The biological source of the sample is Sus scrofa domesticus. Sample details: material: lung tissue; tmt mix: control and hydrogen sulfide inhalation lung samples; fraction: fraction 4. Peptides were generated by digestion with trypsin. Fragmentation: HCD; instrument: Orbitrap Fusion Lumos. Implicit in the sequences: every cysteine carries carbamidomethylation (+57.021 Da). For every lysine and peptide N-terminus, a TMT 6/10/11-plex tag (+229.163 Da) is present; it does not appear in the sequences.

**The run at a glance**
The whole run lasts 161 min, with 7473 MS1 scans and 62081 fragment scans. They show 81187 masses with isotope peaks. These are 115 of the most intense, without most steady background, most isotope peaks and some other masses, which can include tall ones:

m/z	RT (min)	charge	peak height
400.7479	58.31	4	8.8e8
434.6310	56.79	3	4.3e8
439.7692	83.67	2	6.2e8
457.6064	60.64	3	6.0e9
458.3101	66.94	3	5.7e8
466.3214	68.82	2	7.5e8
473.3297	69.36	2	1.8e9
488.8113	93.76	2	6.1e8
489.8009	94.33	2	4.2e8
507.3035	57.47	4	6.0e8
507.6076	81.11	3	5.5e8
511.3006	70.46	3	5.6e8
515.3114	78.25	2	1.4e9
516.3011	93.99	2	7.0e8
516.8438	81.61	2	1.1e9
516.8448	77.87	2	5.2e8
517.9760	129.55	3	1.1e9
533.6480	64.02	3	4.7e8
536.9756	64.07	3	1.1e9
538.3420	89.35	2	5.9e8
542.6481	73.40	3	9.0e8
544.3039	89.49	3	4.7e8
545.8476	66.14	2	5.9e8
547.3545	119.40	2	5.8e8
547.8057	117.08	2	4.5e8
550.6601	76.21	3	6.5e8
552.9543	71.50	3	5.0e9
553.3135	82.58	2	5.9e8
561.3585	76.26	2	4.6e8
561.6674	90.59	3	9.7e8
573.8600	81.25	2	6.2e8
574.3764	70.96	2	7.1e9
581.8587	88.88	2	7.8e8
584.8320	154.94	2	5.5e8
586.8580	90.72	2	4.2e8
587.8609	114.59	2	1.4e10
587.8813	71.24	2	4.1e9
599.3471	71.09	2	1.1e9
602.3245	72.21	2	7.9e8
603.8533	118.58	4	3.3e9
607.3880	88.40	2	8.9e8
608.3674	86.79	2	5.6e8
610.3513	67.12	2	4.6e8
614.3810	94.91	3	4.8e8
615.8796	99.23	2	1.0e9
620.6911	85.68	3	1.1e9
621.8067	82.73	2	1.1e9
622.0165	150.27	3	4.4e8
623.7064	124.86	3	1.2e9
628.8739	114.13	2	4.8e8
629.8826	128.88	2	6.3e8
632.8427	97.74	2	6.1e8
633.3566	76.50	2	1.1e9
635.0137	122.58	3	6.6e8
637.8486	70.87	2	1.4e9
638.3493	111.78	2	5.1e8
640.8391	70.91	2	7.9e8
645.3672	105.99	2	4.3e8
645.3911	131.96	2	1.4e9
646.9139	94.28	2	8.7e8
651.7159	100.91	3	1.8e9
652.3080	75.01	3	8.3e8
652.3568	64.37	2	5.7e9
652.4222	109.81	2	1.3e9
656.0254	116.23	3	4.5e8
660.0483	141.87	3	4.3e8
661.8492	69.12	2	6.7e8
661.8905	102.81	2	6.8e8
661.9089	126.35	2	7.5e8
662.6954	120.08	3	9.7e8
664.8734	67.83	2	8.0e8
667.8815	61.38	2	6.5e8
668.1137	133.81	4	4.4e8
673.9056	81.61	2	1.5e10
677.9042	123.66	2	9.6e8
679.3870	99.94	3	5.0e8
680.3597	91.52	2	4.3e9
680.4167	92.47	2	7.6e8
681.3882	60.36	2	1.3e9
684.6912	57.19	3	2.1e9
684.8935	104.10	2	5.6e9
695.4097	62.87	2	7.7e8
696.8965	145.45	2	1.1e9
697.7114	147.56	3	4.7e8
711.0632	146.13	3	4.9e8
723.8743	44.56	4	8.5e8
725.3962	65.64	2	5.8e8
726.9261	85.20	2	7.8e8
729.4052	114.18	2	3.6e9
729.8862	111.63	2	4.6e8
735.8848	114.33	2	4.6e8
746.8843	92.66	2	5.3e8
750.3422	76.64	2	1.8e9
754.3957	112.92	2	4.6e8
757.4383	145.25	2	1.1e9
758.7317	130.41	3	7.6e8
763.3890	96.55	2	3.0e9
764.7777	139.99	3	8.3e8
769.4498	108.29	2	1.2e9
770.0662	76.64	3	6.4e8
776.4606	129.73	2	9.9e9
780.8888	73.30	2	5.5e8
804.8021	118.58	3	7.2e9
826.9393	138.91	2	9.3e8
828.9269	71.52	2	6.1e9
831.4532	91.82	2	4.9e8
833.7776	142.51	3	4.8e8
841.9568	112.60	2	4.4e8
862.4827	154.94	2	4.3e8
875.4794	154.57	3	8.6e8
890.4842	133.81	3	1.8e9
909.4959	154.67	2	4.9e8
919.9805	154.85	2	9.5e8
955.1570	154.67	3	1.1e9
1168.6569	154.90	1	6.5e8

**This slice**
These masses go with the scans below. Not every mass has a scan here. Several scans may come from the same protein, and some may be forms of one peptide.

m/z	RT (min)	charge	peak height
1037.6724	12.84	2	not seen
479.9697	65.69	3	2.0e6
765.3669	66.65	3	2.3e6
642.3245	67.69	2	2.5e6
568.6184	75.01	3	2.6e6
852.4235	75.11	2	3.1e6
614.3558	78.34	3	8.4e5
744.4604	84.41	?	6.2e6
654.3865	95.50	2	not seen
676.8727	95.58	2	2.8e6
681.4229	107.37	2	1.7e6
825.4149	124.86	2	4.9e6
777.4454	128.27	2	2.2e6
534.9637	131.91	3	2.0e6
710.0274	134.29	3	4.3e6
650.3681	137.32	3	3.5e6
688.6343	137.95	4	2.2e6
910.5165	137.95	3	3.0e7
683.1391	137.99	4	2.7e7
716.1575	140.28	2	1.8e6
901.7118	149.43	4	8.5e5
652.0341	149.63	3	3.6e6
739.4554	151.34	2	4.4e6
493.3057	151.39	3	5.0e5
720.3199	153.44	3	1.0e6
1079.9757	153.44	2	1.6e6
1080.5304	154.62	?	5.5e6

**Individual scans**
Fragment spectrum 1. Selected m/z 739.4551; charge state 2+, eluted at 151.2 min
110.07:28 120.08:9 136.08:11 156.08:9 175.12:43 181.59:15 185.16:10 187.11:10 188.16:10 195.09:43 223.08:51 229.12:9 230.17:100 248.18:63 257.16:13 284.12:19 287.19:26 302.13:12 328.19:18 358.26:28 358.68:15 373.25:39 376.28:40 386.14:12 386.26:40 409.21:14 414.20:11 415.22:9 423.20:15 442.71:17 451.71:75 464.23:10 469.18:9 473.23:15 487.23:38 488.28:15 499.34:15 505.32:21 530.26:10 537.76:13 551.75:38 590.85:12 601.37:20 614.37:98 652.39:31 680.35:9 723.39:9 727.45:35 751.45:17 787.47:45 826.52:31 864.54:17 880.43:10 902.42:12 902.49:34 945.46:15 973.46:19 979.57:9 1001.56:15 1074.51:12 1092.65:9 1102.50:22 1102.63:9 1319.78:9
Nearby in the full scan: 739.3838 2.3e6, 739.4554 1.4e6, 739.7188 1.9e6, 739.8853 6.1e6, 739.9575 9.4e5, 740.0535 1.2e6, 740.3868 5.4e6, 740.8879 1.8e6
Candidate peptides:
1. GVIDLVFEK	firm
Source protein: Eukaryotic translation initiation factor 4 gamma 3 (EIF4G3, A0A8D2C6Y5)
Fragment matches: y1+ at 376.28; y2+ at 505.32; y3+ at 652.39; y4+ at 751.45; y5+ at 864.54; y6+ at 979.57; y7+ at 1092.65; b1+ at 287.19; b2+ at 386.26; b3+ at 499.34; b4+ at 614.37; b5+ at 727.45; b6+ at 826.52; b8+ at 1102.63; a2+ at 358.26; internal VID at 328.19; imm F at 120.08; tag ion at 230.17

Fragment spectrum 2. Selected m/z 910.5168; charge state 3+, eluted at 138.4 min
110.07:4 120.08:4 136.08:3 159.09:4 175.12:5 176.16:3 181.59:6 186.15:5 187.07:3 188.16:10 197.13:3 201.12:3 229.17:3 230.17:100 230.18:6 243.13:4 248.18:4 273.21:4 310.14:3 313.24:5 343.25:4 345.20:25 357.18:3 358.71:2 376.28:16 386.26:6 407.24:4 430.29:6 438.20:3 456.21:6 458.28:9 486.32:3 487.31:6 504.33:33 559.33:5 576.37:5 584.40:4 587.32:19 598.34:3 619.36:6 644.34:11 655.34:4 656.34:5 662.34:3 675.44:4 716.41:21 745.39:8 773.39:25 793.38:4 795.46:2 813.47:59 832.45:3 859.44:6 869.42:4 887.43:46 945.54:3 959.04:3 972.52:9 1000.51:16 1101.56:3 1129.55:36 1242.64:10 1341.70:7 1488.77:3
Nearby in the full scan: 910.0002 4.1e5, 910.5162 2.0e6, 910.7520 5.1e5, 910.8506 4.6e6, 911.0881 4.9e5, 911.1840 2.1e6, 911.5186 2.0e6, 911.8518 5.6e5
Candidate peptides:
1. DLEGENIEIVFAKPPDQK	firm
Source protein: Synaptotagmin binding cytoplasmic RNA interacting protein (SYNCRIP, A0A8D1EBC8)
Fragment matches: y1+ at 376.28; y2+ at 504.33; y3+ at 619.36; y4+ at 716.41; y4++ at 358.71; y5+ at 813.47; y5++ at 407.24; b1+ at 345.20; b2+ at 458.28; b3+ at 587.32; b4+ at 644.34; b5+ at 773.39; b6+ at 887.43; b7+ at 1000.51; b8+ at 1129.55; b9+ at 1242.64; b10+ at 1341.70; b11+ at 1488.77; b13++ at 959.04; y2-H2O+ at 486.32; y2-NH3+ at 487.31; y5-H2O+ at 795.46; b6-H2O+ at 869.42; a2+ at 430.29; a3+ at 559.33; a5+ at 745.39; a6+ at 859.44; a7+ at 972.52; a8+ at 1101.56; internal EG at 187.07; internal LE at 243.13; internal PPD at 310.14; internal ENI at 357.18; internal PPDQ at 438.20; internal FAK at 576.37; internal VFAK at 675.44; imm F at 120.08; tag ion at 230.17

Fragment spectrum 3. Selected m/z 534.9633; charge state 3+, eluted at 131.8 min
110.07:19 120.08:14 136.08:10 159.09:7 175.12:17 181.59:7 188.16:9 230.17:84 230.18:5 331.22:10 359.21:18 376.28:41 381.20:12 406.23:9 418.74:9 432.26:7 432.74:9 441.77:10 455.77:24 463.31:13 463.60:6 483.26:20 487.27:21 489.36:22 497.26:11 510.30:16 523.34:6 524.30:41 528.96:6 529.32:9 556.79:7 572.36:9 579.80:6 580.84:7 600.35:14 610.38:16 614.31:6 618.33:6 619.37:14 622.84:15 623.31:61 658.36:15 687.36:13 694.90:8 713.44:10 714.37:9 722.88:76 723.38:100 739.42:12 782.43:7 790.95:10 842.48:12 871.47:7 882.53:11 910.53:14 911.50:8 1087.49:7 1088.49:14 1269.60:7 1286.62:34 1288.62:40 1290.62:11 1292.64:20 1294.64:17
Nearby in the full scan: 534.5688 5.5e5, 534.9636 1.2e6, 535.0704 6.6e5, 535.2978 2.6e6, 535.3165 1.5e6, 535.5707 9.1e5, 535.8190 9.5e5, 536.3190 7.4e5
Candidate peptides:
1. EQILEEFSK with a sodium ion in place of a proton (+21.982 Da) (unlocalised)	good
Source protein: Synaptotagmin binding cytoplasmic RNA interacting protein (SYNCRIP, A0A8D1EBC8)
Fragment matches: y1+ at 376.28; y2+ at 463.31; y3+ at 610.38; y4++ at 381.20; y8++ at 622.84; b1+ at 359.21; b2+ at 487.27; b3+ at 600.35; b4+ at 713.44; b5+ at 842.48; a1+ at 331.22; a3+ at 572.36; precursor-H2O+++ at 528.96; imm F at 120.08; tag ion at 230.17

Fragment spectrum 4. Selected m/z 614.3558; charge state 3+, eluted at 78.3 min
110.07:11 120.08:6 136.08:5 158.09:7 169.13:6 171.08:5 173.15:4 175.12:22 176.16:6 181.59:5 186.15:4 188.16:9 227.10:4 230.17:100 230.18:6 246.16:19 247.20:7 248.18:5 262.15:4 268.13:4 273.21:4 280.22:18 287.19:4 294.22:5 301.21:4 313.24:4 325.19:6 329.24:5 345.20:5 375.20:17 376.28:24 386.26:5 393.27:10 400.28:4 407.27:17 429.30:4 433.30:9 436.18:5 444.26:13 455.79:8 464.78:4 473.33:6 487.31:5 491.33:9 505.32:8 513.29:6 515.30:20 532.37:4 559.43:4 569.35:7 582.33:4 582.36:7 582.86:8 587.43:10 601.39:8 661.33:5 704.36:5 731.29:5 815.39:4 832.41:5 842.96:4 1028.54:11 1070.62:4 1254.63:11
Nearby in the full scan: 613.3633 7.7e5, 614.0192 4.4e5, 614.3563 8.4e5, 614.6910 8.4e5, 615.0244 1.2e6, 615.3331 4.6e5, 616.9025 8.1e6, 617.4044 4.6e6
Candidate peptides:
1. KPEPVQTLDEAR	firm
Source protein: WD repeat domain-containing protein 83 (WDR83, F1SEX9)
Fragment matches: y1+ at 175.12; y2+ at 246.16; y3+ at 375.20; y6+ at 704.36; y7+ at 832.41; y9+ at 1028.54; y11+ at 1254.63; b1+ at 587.43; b1++ at 294.22; b3++ at 407.27; b4++ at 455.79; b5++ at 505.32; b6++ at 569.35; y1-NH3+ at 158.09; y7-NH3+ at 815.39; a1+ at 559.43; internal PVQ at 325.19; tag ion at 230.17

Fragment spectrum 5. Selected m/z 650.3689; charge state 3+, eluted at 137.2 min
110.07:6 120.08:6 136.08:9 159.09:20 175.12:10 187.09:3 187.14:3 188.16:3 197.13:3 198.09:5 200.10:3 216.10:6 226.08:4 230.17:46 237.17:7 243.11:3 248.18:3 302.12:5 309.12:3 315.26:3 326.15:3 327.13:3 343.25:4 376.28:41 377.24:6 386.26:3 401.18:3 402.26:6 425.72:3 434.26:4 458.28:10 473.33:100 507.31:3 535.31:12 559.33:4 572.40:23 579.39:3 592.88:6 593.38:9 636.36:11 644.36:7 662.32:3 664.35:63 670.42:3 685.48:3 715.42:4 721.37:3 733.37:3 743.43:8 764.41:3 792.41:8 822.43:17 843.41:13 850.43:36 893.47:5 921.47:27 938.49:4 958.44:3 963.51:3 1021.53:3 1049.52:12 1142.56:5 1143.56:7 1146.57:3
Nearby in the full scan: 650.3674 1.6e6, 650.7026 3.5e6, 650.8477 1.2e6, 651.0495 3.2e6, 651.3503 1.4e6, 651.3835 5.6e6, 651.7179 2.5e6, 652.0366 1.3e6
Candidate peptides:
1. FGTEWAQNTIVPK	firm
Source protein: Serine/threonine-protein phosphatase 2A 65 kDa regulatory subunit A beta isoform (PPP2R1B, P54613)
Fragment matches: y1+ at 376.28; y2+ at 473.33; y2++ at 237.17; y3+ at 572.40; y4+ at 685.48; b1+ at 377.24; b2+ at 434.26; b3+ at 535.31; b4+ at 664.35; b5+ at 850.43; b6+ at 921.47; b7+ at 1049.52; a3+ at 507.31; a4+ at 636.36; a5+ at 822.43; a6+ at 893.47; a7+ at 1021.53; precursor-H2O+++ at 644.36; internal VP at 197.13; internal NT-H2O at 198.09; internal AQ at 200.10; internal NT at 216.10; internal QN at 243.11; imm F at 120.08; imm W at 159.09; tag ion at 230.17
Likely co-fragmented peptide: LDWVYGYR, charge 2, m/z 650.85; its peaks: y1+ at 175.12; b2+ at 458.28; b4+ at 743.43; y6+ at 843.41; y7+ at 958.44; b6+ at 963.51

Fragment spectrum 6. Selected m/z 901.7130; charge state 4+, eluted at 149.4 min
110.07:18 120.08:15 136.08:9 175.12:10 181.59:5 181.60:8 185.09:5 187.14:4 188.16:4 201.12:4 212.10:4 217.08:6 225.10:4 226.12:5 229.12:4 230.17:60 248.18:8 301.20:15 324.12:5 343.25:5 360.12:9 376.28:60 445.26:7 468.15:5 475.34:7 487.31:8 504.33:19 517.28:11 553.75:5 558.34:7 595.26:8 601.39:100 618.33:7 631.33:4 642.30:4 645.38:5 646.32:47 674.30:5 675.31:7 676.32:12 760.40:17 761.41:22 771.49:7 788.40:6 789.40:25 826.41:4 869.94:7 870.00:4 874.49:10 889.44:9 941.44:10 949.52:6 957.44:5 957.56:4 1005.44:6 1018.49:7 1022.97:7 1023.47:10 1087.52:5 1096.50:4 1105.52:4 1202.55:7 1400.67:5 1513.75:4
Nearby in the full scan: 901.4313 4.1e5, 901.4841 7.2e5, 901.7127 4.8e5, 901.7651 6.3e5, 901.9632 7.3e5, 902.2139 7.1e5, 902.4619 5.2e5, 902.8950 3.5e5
Candidate peptides:
1. GTEEPM(ox)DTTSAVIHSENFQTLLDAGLPQK	fair
2. GTEEP(ox)MDTTSAVIHSENFQTLLDAGLPQK	speculative
Source protein: Synaptotagmin binding cytoplasmic RNA interacting protein (SYNCRIP, A0A8D1EBC8)
Fragment matches, taking the likeliest candidate: y1+ at 376.28; y2+ at 504.33; y3+ at 601.39; y3++ at 301.20; y5+ at 771.49; y7+ at 957.56; b3+ at 517.28; b4+ at 646.32; b7+ at 1005.44; b17++ at 1022.97; b18++ at 1096.50; y2-NH3+ at 487.31; b6-CH4SO+ at 826.41; b7-CH4SO+ at 941.44; b12-CH4SO+ at 1400.67; b13-CH4SO+ at 1513.75; b20-NH3++ at 1202.55; a4+ at 618.33; internal LD-CO at 201.12; internal DT at 217.08; internal HS at 225.10; internal PQ at 226.12; internal LD at 229.12; internal PM(ox)D at 360.12; imm H at 110.07; imm F at 120.08; tag ion at 230.17; b17++ M+1 at 1023.47

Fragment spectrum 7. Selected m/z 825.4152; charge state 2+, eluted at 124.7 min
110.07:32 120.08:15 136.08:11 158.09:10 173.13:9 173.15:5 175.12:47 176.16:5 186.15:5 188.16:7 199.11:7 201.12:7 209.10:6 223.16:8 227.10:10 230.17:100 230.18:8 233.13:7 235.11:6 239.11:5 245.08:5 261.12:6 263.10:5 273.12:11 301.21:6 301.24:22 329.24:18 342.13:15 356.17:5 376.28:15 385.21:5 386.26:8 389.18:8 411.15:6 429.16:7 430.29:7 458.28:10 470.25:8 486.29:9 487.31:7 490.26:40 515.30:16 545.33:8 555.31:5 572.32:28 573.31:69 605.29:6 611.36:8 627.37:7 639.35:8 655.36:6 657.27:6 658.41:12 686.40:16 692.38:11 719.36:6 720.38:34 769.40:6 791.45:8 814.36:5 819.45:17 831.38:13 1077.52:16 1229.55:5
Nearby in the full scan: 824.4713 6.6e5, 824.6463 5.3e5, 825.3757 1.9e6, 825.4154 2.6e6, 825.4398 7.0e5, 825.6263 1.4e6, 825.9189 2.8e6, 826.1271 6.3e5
Candidate peptides:
1. VEDFVPEDSLDR	firm
Source protein: Rab-like protein 6 (A0A480L7X4)
Fragment matches: y1+ at 175.12; y4+ at 490.26; y5+ at 605.29; y7+ at 831.38; y9+ at 1077.52; b1+ at 329.24; b2+ at 458.28; b3+ at 573.31; b4+ at 720.38; b5+ at 819.45; y1-NH3+ at 158.09; y2-NH3+ at 273.12; y7-NH3+ at 814.36; a1+ at 301.24; a2+ at 430.29; a4+ at 692.38; a5+ at 791.45; internal SL-CO at 173.13; internal PE-CO at 199.11; internal SL at 201.12; internal PE at 227.10; internal DF-CO at 235.11; internal ED at 245.08; internal DF at 263.10; internal PED at 342.13; internal PEDS at 429.16; internal PEDSLD at 657.27; imm F at 120.08; tag ion at 230.17

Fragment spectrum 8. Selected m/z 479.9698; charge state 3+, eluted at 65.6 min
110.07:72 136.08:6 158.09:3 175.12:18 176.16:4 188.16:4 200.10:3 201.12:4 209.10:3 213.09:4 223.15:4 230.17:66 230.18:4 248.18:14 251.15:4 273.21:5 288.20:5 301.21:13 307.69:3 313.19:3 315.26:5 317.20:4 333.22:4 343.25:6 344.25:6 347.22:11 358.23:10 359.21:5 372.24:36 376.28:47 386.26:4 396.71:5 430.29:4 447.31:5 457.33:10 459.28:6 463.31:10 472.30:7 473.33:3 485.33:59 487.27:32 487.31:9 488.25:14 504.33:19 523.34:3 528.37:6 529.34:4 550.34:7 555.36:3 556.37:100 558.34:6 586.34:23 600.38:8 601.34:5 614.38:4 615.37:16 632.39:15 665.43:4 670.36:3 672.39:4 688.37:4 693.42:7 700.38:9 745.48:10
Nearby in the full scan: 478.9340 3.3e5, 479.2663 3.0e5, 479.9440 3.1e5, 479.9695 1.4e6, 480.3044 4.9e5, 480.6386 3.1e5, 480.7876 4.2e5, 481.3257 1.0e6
Candidate peptides:
1. AAIAHLQQK	firm
Source protein: Transmembrane and coiled-coil domain family 1 (A0A8D0WU03)
Fragment matches: y1+ at 376.28; y2+ at 504.33; y3+ at 632.39; y4+ at 745.48; b1+ at 301.21; b2+ at 372.24; b3+ at 485.33; b4+ at 556.37; b5+ at 693.42; b5++ at 347.22; y2-NH3+ at 487.31; y3-H2O+ at 614.38; y3-NH3+ at 615.37; b7-NH3++ at 459.28; a1+ at 273.21; a2+ at 344.25; a3+ at 457.33; a4+ at 528.37; a5+ at 665.43; internal AH at 209.10; internal HL-CO at 223.15; internal HL at 251.15; imm H at 110.07; tag ion at 230.17

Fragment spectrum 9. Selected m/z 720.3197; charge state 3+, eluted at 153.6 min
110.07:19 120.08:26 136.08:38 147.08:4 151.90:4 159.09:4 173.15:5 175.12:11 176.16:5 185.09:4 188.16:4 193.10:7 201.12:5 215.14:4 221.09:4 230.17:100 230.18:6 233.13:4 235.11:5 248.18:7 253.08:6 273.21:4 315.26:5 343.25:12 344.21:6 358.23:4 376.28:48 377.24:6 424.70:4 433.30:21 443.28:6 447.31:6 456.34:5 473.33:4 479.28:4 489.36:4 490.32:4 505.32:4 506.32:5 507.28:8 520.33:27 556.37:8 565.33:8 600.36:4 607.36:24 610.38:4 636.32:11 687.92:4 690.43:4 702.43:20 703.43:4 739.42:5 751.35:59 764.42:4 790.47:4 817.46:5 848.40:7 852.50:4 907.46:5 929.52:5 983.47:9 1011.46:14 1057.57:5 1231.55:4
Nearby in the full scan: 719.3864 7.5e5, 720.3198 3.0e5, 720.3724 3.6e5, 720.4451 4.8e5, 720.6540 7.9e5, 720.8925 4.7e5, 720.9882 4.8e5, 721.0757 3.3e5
Candidate peptides:
1. GGYEDPYYGYEDFQVGA	firm
Source protein: Synaptotagmin binding cytoplasmic RNA interacting protein (SYNCRIP, A0A8D1EBC8)
Fragment matches: y2+ at 147.08; b2+ at 344.21; b3+ at 507.28; b4+ at 636.32; b5+ at 751.35; b6+ at 848.40; b7+ at 1011.46; b9+ at 1231.55; a3+ at 479.28; a7+ at 983.47; imm F at 120.08; imm Y at 136.08; tag ion at 230.17

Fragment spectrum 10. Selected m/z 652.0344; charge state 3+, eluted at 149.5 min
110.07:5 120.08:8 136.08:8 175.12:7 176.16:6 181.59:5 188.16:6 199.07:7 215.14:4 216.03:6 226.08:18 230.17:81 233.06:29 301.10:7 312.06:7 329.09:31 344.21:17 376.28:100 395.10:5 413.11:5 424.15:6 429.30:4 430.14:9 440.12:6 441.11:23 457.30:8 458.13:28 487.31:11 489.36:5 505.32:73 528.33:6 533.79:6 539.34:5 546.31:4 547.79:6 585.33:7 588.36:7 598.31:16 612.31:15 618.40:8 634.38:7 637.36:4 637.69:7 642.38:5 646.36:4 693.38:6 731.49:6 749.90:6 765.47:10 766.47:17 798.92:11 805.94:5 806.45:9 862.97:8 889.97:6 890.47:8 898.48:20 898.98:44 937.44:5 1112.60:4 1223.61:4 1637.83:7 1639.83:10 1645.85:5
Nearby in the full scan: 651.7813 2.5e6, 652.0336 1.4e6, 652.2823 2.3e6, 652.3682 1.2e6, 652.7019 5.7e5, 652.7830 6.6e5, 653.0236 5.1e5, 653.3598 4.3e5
Candidate peptides:
1. NLANTVTEEILEK and a sodium ion in place of a proton (+21.982 Da), position not fixed by the fragments	good
Source protein: Synaptotagmin binding cytoplasmic RNA interacting protein (SYNCRIP, A0A8D1EBC8)
Fragment matches: y1+ at 376.28; y2+ at 505.32; y3+ at 618.40; y4+ at 731.49; y7+ at 1112.60; y12++ at 805.94; b1+ at 344.21; b2+ at 457.30; b3+ at 528.33; b4+ at 642.38; b9+ at 1223.61; y2-H2O+ at 487.31; a2+ at 429.30; precursor-NH3+++ at 646.36; tag ion at 230.17

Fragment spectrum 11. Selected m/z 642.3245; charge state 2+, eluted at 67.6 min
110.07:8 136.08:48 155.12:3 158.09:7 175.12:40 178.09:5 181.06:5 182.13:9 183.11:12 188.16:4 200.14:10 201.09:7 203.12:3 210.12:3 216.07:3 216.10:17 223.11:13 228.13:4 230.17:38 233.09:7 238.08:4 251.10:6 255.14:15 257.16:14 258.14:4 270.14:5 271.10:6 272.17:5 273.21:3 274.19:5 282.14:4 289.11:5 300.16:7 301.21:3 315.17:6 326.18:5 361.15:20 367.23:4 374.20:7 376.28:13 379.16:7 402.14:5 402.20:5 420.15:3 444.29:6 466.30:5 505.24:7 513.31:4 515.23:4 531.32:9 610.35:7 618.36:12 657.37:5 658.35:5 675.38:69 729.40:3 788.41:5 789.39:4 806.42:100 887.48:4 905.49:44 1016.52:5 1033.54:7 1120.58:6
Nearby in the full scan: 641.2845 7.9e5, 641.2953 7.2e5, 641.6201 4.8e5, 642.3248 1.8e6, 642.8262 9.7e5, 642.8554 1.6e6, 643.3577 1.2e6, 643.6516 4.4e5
Candidate peptides: no reliable match

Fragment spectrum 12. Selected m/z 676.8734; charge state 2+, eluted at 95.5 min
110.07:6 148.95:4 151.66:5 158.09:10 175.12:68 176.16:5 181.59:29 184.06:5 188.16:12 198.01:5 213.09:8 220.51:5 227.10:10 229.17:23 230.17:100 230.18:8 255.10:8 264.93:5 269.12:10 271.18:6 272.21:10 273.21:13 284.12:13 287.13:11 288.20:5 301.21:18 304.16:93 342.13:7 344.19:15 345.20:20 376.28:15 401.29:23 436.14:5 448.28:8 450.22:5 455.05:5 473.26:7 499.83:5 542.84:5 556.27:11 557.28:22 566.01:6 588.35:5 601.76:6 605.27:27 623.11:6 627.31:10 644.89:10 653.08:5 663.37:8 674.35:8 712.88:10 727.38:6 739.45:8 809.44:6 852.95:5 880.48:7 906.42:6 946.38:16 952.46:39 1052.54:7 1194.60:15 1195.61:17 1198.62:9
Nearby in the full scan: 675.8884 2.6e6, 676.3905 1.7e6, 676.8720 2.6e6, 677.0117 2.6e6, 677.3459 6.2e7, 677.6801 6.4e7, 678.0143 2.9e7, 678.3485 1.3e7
Candidate peptides:
1. AFSQSSDLIR	good
Source protein: Zinc finger protein 768 (ZNF764, A0A8D1E7N4)
Fragment matches: y1+ at 175.12; y2+ at 288.20; y3+ at 401.29; y9+ at 1052.54; b1+ at 301.21; b2+ at 448.28; b4+ at 663.37; b7+ at 952.46; y1-NH3+ at 158.09; y2-NH3+ at 271.18; a1+ at 273.21; tag ion at 230.17
Likely co-fragmented peptide: DPDAVKPEDWDER, charge 3, m/z 677.35; its peaks: y2+ at 304.16; b3+ at 557.28; y4+ at 605.27; b5+ at 727.38; y7+ at 946.38

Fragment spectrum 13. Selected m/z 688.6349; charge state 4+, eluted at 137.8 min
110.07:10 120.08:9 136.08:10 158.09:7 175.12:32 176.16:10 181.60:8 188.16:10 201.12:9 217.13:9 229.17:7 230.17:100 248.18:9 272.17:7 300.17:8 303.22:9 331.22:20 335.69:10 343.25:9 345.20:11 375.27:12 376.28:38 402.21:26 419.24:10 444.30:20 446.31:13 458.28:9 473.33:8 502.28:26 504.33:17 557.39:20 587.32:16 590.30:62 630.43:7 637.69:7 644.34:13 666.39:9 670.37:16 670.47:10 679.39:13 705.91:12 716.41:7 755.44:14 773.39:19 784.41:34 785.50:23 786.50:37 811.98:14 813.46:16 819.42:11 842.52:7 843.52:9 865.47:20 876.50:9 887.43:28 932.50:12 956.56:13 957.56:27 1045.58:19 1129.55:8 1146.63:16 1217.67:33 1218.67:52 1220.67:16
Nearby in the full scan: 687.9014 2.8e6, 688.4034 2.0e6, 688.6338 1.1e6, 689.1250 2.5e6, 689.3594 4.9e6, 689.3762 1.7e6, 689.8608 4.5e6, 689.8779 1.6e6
Candidate peptides: not identified

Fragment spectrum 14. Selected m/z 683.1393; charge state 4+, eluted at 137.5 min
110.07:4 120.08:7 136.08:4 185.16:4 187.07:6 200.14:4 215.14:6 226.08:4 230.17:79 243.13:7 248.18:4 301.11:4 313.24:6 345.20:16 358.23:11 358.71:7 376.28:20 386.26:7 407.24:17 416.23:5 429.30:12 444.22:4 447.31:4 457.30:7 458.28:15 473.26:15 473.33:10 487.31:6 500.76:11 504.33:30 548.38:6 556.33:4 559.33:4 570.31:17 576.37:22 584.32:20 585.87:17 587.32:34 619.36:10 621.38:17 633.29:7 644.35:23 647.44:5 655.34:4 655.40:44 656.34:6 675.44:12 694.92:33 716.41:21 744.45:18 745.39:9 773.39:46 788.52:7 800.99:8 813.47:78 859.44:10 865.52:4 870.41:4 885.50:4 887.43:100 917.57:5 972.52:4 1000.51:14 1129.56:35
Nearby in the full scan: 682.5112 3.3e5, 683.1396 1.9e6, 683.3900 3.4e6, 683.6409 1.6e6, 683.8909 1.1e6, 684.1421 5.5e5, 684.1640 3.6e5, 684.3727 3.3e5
The same neutral mass as scan 2, at another charge. The peaks in common include scan 2's b8+, y1+, y2+, y3+, y4+, y4++, y5+ and y5++.
Candidate peptides:
1. DLEGENIEIVFAKPPDQK	firm
Source protein: Synaptotagmin binding cytoplasmic RNA interacting protein (SYNCRIP, A0A8D1EBC8)
Fragment matches: y1+ at 376.28; y2+ at 504.33; y3+ at 619.36; y4+ at 716.41; y4++ at 358.71; y5+ at 813.47; y5++ at 407.24; y6++ at 585.87; y7++ at 621.38; y8++ at 694.92; y9++ at 744.45; y10++ at 800.99; y11++ at 865.52; b1+ at 345.20; b2+ at 458.28; b3+ at 587.32; b4+ at 644.35; b5+ at 773.39; b6+ at 887.43; b7+ at 1000.51; b8+ at 1129.56; y2-NH3+ at 487.31; b6-NH3+ at 870.41; a3+ at 559.33; a5+ at 745.39; a6+ at 859.44; a7+ at 972.52; internal EG at 187.07; internal LE-CO at 215.14; internal LE at 243.13; internal GEN at 301.11; internal AK at 429.30; internal FAK at 576.37; internal VFAK at 675.44; imm F at 120.08; tag ion at 230.17

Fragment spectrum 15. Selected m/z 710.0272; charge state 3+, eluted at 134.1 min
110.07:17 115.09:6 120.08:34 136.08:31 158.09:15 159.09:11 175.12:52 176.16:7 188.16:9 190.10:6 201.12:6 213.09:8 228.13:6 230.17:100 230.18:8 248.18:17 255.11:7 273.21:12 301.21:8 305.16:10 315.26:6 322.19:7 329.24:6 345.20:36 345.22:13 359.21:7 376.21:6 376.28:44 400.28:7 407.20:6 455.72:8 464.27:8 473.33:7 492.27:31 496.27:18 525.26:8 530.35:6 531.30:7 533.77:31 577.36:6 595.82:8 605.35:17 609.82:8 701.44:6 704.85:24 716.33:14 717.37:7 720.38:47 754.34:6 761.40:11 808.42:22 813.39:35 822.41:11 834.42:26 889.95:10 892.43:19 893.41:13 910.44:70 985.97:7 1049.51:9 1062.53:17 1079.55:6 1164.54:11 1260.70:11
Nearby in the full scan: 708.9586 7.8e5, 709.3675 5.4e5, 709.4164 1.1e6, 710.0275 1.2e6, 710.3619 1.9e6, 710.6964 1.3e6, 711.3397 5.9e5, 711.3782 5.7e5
Candidate peptides:
1. DFIDNLDRPPGSSYFR	firm
Source protein: Rab-like protein 6 (A0A480L7X4)
Fragment matches: y1+ at 175.12; y2+ at 322.19; y6+ at 716.33; y7+ at 813.39; y7++ at 407.20; y8+ at 910.44; y8++ at 455.72; y9++ at 533.77; y12++ at 704.85; y15++ at 892.43; b1+ at 345.20; b2+ at 492.27; b3+ at 605.35; b4+ at 720.38; b5+ at 834.42; b7+ at 1062.53; b8++ at 609.82; b13++ at 822.41; y1-NH3+ at 158.09; y2-NH3+ at 305.16; y8-NH3+ at 893.41; y9-NH3+ at 1049.51; y9-NH3++ at 525.26; y10-NH3+ at 1164.54; a2+ at 464.27; a3+ at 577.36; internal NL at 228.13; imm F at 120.08; imm Y at 136.08; tag ion at 230.17

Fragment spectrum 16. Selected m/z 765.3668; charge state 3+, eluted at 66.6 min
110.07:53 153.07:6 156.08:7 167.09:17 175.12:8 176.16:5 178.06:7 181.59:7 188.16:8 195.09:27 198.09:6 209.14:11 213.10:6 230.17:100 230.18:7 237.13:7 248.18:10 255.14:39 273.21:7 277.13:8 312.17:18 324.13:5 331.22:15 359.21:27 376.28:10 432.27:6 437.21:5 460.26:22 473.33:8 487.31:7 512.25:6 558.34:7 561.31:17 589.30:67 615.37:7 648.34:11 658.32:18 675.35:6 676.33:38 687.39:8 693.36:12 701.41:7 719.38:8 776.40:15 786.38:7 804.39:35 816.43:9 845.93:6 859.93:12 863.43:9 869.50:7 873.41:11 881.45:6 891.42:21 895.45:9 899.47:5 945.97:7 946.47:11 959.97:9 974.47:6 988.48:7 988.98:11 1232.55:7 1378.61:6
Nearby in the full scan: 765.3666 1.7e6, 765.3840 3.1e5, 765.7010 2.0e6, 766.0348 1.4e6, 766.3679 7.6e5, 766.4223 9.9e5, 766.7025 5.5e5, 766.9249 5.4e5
Candidate peptides:
1. ETESQSM(ox)EEEKAEGHV	firm
Source protein: peptidylprolyl isomerase (FKBP5, A0A4X1SXB9)
Fragment matches: y2+ at 255.14; y3+ at 312.17; y5+ at 512.25; y6+ at 869.50; b1+ at 359.21; b2+ at 460.26; b3+ at 589.30; b4+ at 676.33; b5+ at 804.39; b6+ at 891.42; y2-H2O+ at 237.13; b4-H2O+ at 658.32; b5-H2O+ at 786.38; b6-H2O+ at 873.41; b7-CH4SO+ at 974.47; b9-CH4SO+ at 1232.55; a1+ at 331.22; a2+ at 432.27; a3+ at 561.31; a4+ at 648.34; a5+ at 776.40; a6+ at 863.43; internal GH-CO at 167.09; internal GH at 195.09; internal EGH at 324.13; internal EK at 487.31; internal EKA at 558.34; internal KAEG at 615.37; internal EEKA at 687.39; imm H at 110.07; tag ion at 230.17

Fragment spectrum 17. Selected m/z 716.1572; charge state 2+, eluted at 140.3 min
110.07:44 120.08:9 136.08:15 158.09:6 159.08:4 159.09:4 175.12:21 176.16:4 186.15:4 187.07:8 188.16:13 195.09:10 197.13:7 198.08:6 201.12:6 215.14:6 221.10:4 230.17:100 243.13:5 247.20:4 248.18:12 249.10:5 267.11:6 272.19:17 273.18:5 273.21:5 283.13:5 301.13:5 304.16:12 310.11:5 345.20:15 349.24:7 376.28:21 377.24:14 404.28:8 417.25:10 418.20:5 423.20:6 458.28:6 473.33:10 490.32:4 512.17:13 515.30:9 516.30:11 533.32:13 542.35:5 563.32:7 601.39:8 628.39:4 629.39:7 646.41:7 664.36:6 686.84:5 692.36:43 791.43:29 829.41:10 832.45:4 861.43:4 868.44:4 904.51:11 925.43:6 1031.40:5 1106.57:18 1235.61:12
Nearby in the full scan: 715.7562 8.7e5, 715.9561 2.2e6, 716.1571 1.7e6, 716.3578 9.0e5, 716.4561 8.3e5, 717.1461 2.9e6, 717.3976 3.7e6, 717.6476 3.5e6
Candidate peptides: not identified

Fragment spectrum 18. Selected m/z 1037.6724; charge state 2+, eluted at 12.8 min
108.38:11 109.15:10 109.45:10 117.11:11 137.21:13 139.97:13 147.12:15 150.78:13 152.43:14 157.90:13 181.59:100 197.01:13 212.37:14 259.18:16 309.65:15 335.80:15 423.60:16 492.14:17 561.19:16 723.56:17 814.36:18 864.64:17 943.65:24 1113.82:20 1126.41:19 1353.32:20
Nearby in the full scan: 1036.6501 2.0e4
Candidate peptides: unassigned

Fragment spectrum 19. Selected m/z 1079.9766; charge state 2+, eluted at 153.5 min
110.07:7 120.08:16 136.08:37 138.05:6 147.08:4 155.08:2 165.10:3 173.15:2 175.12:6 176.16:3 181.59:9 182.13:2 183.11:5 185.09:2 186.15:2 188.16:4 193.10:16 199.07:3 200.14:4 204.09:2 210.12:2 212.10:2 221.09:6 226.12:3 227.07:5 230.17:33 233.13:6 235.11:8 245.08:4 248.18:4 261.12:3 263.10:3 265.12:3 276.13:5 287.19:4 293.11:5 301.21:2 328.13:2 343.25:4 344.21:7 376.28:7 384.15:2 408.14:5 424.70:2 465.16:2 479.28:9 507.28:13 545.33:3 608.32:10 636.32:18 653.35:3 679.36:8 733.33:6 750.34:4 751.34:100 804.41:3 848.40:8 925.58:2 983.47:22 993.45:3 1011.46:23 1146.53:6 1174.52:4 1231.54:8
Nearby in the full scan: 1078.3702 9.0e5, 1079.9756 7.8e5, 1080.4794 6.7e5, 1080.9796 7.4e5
The same neutral mass as scan 9, in a different charge state and at about the same time. Recurring here: that scan's b2+, b3+, b4+, b5+, b6+, b7+, b9+ and y2+.
Candidate peptides:
1. GGYEDPYYGYEDFQVGA	firm
Source protein: Synaptotagmin binding cytoplasmic RNA interacting protein (SYNCRIP, A0A8D1EBC8)
Fragment matches: y2+ at 147.08; b1+ at 287.19; b2+ at 344.21; b3+ at 507.28; b4+ at 636.32; b5+ at 751.34; b6+ at 848.40; b7+ at 1011.46; b8+ at 1174.52; b9+ at 1231.54; b5-H2O+ at 733.33; b7-H2O+ at 993.45; a3+ at 479.28; a4+ at 608.32; a7+ at 983.47; a8+ at 1146.53; internal GY-CO at 193.10; internal GY at 221.09; internal ED-H2O at 227.07; internal PY-CO at 233.13; internal DF-CO at 235.11; internal ED at 245.08; internal PY at 261.12; internal DF at 263.10; internal YE-CO at 265.12; internal FQ at 276.13; internal YE at 293.11; internal YYG at 384.15; internal YED at 408.14; internal GYED at 465.16; imm F at 120.08; imm Y at 136.08; tag ion at 230.17

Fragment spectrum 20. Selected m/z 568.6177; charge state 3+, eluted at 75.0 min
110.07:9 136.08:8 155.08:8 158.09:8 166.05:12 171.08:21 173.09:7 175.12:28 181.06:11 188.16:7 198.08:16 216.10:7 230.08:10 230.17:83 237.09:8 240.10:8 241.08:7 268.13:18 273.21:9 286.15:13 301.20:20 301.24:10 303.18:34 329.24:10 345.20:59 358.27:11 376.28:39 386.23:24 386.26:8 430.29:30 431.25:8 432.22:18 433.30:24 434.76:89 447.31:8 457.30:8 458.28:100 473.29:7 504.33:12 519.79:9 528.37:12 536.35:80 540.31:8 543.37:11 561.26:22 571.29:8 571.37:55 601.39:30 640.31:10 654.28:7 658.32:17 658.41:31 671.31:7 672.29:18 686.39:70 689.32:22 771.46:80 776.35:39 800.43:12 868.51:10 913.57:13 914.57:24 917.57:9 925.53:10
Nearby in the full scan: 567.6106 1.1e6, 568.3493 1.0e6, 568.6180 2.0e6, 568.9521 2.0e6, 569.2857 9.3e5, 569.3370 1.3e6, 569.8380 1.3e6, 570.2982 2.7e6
Candidate peptides:
1. DLLDNQSQEEQR	firm
Source protein: Eukaryotic translation initiation factor 4 gamma 3 (EIF4G3, A0A8D2C6Y5)
Fragment matches: y1+ at 175.12; y2+ at 303.18; y3+ at 432.22; y4+ at 561.26; y5+ at 689.32; y6+ at 776.35; b1+ at 345.20; b2+ at 458.28; b3+ at 571.37; b4+ at 686.39; b5+ at 800.43; y1-NH3+ at 158.09; y2-NH3+ at 286.15; y5-H2O+ at 671.31; y5-NH3+ at 672.29; a2+ at 430.29; a3+ at 543.37; tag ion at 230.17

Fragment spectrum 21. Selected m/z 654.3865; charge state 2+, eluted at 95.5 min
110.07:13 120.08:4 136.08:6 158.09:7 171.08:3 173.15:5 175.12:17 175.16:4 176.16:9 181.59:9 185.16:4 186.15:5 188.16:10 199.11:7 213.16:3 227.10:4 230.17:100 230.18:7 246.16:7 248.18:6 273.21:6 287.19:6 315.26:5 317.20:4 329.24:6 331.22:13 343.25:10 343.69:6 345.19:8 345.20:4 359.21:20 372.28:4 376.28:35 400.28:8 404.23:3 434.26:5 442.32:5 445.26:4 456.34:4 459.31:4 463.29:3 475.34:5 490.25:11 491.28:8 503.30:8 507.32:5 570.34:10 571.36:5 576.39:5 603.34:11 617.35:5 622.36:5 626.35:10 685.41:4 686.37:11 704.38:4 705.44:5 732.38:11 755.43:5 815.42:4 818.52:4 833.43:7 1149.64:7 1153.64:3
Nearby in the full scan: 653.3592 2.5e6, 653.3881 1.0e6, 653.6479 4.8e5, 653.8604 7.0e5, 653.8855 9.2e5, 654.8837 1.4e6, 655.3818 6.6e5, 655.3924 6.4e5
Candidate peptides:
1. EMLETVK	firm
Source protein: Eukaryotic translation initiation factor 4 gamma 3 (EIF4G3, A0A8D2C6Y5)
Fragment matches: y1+ at 376.28; y2+ at 475.34; y3+ at 576.39; y4+ at 705.44; y5+ at 818.52; b1+ at 359.21; b2+ at 490.25; b3+ at 603.34; b4+ at 732.38; b5+ at 833.43; b5-H2O+ at 815.42; a1+ at 331.22; a4+ at 704.38; tag ion at 230.17

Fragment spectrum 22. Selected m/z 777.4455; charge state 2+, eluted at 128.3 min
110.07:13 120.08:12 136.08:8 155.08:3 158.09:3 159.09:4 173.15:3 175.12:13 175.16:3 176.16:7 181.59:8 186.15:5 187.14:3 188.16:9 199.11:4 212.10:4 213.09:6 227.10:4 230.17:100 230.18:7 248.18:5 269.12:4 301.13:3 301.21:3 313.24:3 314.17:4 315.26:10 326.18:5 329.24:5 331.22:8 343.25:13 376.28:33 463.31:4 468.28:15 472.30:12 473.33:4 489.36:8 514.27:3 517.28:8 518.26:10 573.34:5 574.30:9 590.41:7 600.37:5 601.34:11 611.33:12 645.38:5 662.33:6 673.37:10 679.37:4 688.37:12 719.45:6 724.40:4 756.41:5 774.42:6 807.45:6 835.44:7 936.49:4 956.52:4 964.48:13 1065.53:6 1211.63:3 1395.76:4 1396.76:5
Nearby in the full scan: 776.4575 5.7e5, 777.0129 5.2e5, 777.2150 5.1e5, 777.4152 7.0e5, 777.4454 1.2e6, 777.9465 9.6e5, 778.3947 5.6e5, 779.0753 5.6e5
Candidate peptides:
1. LEESFETLK	firm
Source protein: Transmembrane and coiled-coil domain family 1 (A0A8D0WU03)
Fragment matches: y1+ at 376.28; y2+ at 489.36; y3+ at 590.41; y4+ at 719.45; y8+ at 1211.63; b1+ at 343.25; b2+ at 472.30; b3+ at 601.34; b4+ at 688.37; b5+ at 835.44; b6+ at 964.48; b7+ at 1065.53; y6-H2O++ at 468.28; a1+ at 315.26; a3+ at 573.34; a5+ at 807.45; a6+ at 936.49; imm F at 120.08; tag ion at 230.17
Likely co-fragmented peptide: TADGVTLTGINQTGDQALQNKPSSDLSVPGNPAR, charge 5, m/z 777.02; its peaks: y1+ at 175.12; y5+ at 514.27; b3+ at 517.28; b4+ at 574.30; y6+ at 611.33; b5+ at 673.37; b6+ at 774.42

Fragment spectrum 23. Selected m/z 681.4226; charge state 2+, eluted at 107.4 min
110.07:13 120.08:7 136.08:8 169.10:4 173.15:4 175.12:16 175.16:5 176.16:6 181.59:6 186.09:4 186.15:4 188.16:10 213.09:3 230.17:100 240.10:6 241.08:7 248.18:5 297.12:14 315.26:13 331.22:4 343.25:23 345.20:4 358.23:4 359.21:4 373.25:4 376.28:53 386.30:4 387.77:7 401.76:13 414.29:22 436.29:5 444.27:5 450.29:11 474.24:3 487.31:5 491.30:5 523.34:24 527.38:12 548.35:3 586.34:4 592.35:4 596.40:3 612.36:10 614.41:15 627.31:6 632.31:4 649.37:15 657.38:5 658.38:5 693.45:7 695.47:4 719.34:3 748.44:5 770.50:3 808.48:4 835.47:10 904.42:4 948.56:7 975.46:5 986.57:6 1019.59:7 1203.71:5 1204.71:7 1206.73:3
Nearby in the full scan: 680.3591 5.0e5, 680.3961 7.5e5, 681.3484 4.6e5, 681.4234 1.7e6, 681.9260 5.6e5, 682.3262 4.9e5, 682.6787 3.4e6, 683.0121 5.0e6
Candidate peptides:
1. LALSVGTDK	firm
Source protein: p21-activated protein kinase-interacting protein 1 (A0A480VMM6)
Fragment matches: y1+ at 376.28; y2+ at 491.30; y3+ at 592.35; y4+ at 649.37; y5+ at 748.44; y6+ at 835.47; y7+ at 948.56; y8+ at 1019.59; b1+ at 343.25; b2+ at 414.29; b3+ at 527.38; b4+ at 614.41; b6+ at 770.50; b8+ at 986.57; b4-H2O+ at 596.40; b5-H2O+ at 695.47; a1+ at 315.26; a2+ at 386.30; tag ion at 230.17

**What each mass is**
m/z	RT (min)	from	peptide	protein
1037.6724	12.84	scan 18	unlabelled	-
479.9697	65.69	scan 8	AAIAHLQQK	Transmembrane and coiled-coil domain family 1 (A0A8D0WU03)
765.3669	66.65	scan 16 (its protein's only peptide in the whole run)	ETESQSM(ox)EEEKAEGHV	FKBP5 (rests on one peptide)
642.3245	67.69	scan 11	unlabelled	-
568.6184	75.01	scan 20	DLLDNQSQEEQR	EIF4G3
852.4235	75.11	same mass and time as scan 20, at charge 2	DLLDNQSQEEQR	EIF4G3
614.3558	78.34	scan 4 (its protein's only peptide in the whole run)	KPEPVQTLDEAR	WDR83 (rests on one peptide)
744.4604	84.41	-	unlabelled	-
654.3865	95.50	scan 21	EMLETVK	EIF4G3
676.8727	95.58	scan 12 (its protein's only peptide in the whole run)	AFSQSSDLIR	ZNF764 (rests on one peptide)
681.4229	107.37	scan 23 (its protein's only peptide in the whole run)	LALSVGTDK	p21-activated protein kinase-interacting protein 1 (A0A480VMM6) (rests on one peptide)
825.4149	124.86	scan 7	VEDFVPEDSLDR	Rab-like protein 6 (A0A480L7X4)
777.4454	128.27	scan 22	LEESFETLK	Transmembrane and coiled-coil domain family 1 (A0A8D0WU03)
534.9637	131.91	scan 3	EQILEEFSK plus a sodium ion in place of a proton (+21.982 Da), site not determined	SYNCRIP
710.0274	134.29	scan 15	DFIDNLDRPPGSSYFR	Rab-like protein 6 (A0A480L7X4)
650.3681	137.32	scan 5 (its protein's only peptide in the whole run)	FGTEWAQNTIVPK	PPP2R1B (rests on one peptide)
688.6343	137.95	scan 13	unlabelled	-
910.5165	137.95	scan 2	DLEGENIEIVFAKPPDQK	SYNCRIP
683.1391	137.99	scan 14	DLEGENIEIVFAKPPDQK	SYNCRIP
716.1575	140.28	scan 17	unlabelled	-
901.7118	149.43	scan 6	GTEEPM(ox)DTTSAVIHSENFQTLLDAGLPQK (site uncertain)	SYNCRIP
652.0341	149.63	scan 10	NLANTVTEEILEK and a sodium ion in place of a proton (+21.982 Da), position not fixed by the fragments	SYNCRIP
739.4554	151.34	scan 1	GVIDLVFEK	EIF4G3
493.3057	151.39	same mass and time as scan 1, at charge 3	GVIDLVFEK	EIF4G3
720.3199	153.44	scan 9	GGYEDPYYGYEDFQVGA	SYNCRIP
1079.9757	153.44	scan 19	GGYEDPYYGYEDFQVGA	SYNCRIP
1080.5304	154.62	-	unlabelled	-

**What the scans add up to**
- Scans 1, 20 and 21: 3 peptides of Eukaryotic translation initiation factor 4 gamma 3 (EIF4G3, A0A8D2C6Y5). These scans cover residues 1006-1014, 1375-1386 and 1388-1394 of its 1802 residues.
- Scans 2, 3, 6, 9, 10, 14 and 19: 5 peptides of Synaptotagmin binding cytoplasmic RNA interacting protein (SYNCRIP, A0A8D1EBC8). These scans cover residues 10-38, 257-265, 344-356, 395-412 and 479-495 of its 623 residues.
- Scans 7 and 15: 2 peptides of Rab-like protein 6 (A0A480L7X4). These scans cover residues 193-208 and 384-395 of its 713 residues.
- Scans 8 and 22: 2 peptides of Transmembrane and coiled-coil domain family 1 (A0A8D0WU03). These scans cover residues 230-238 and 474-482 of its 657 residues.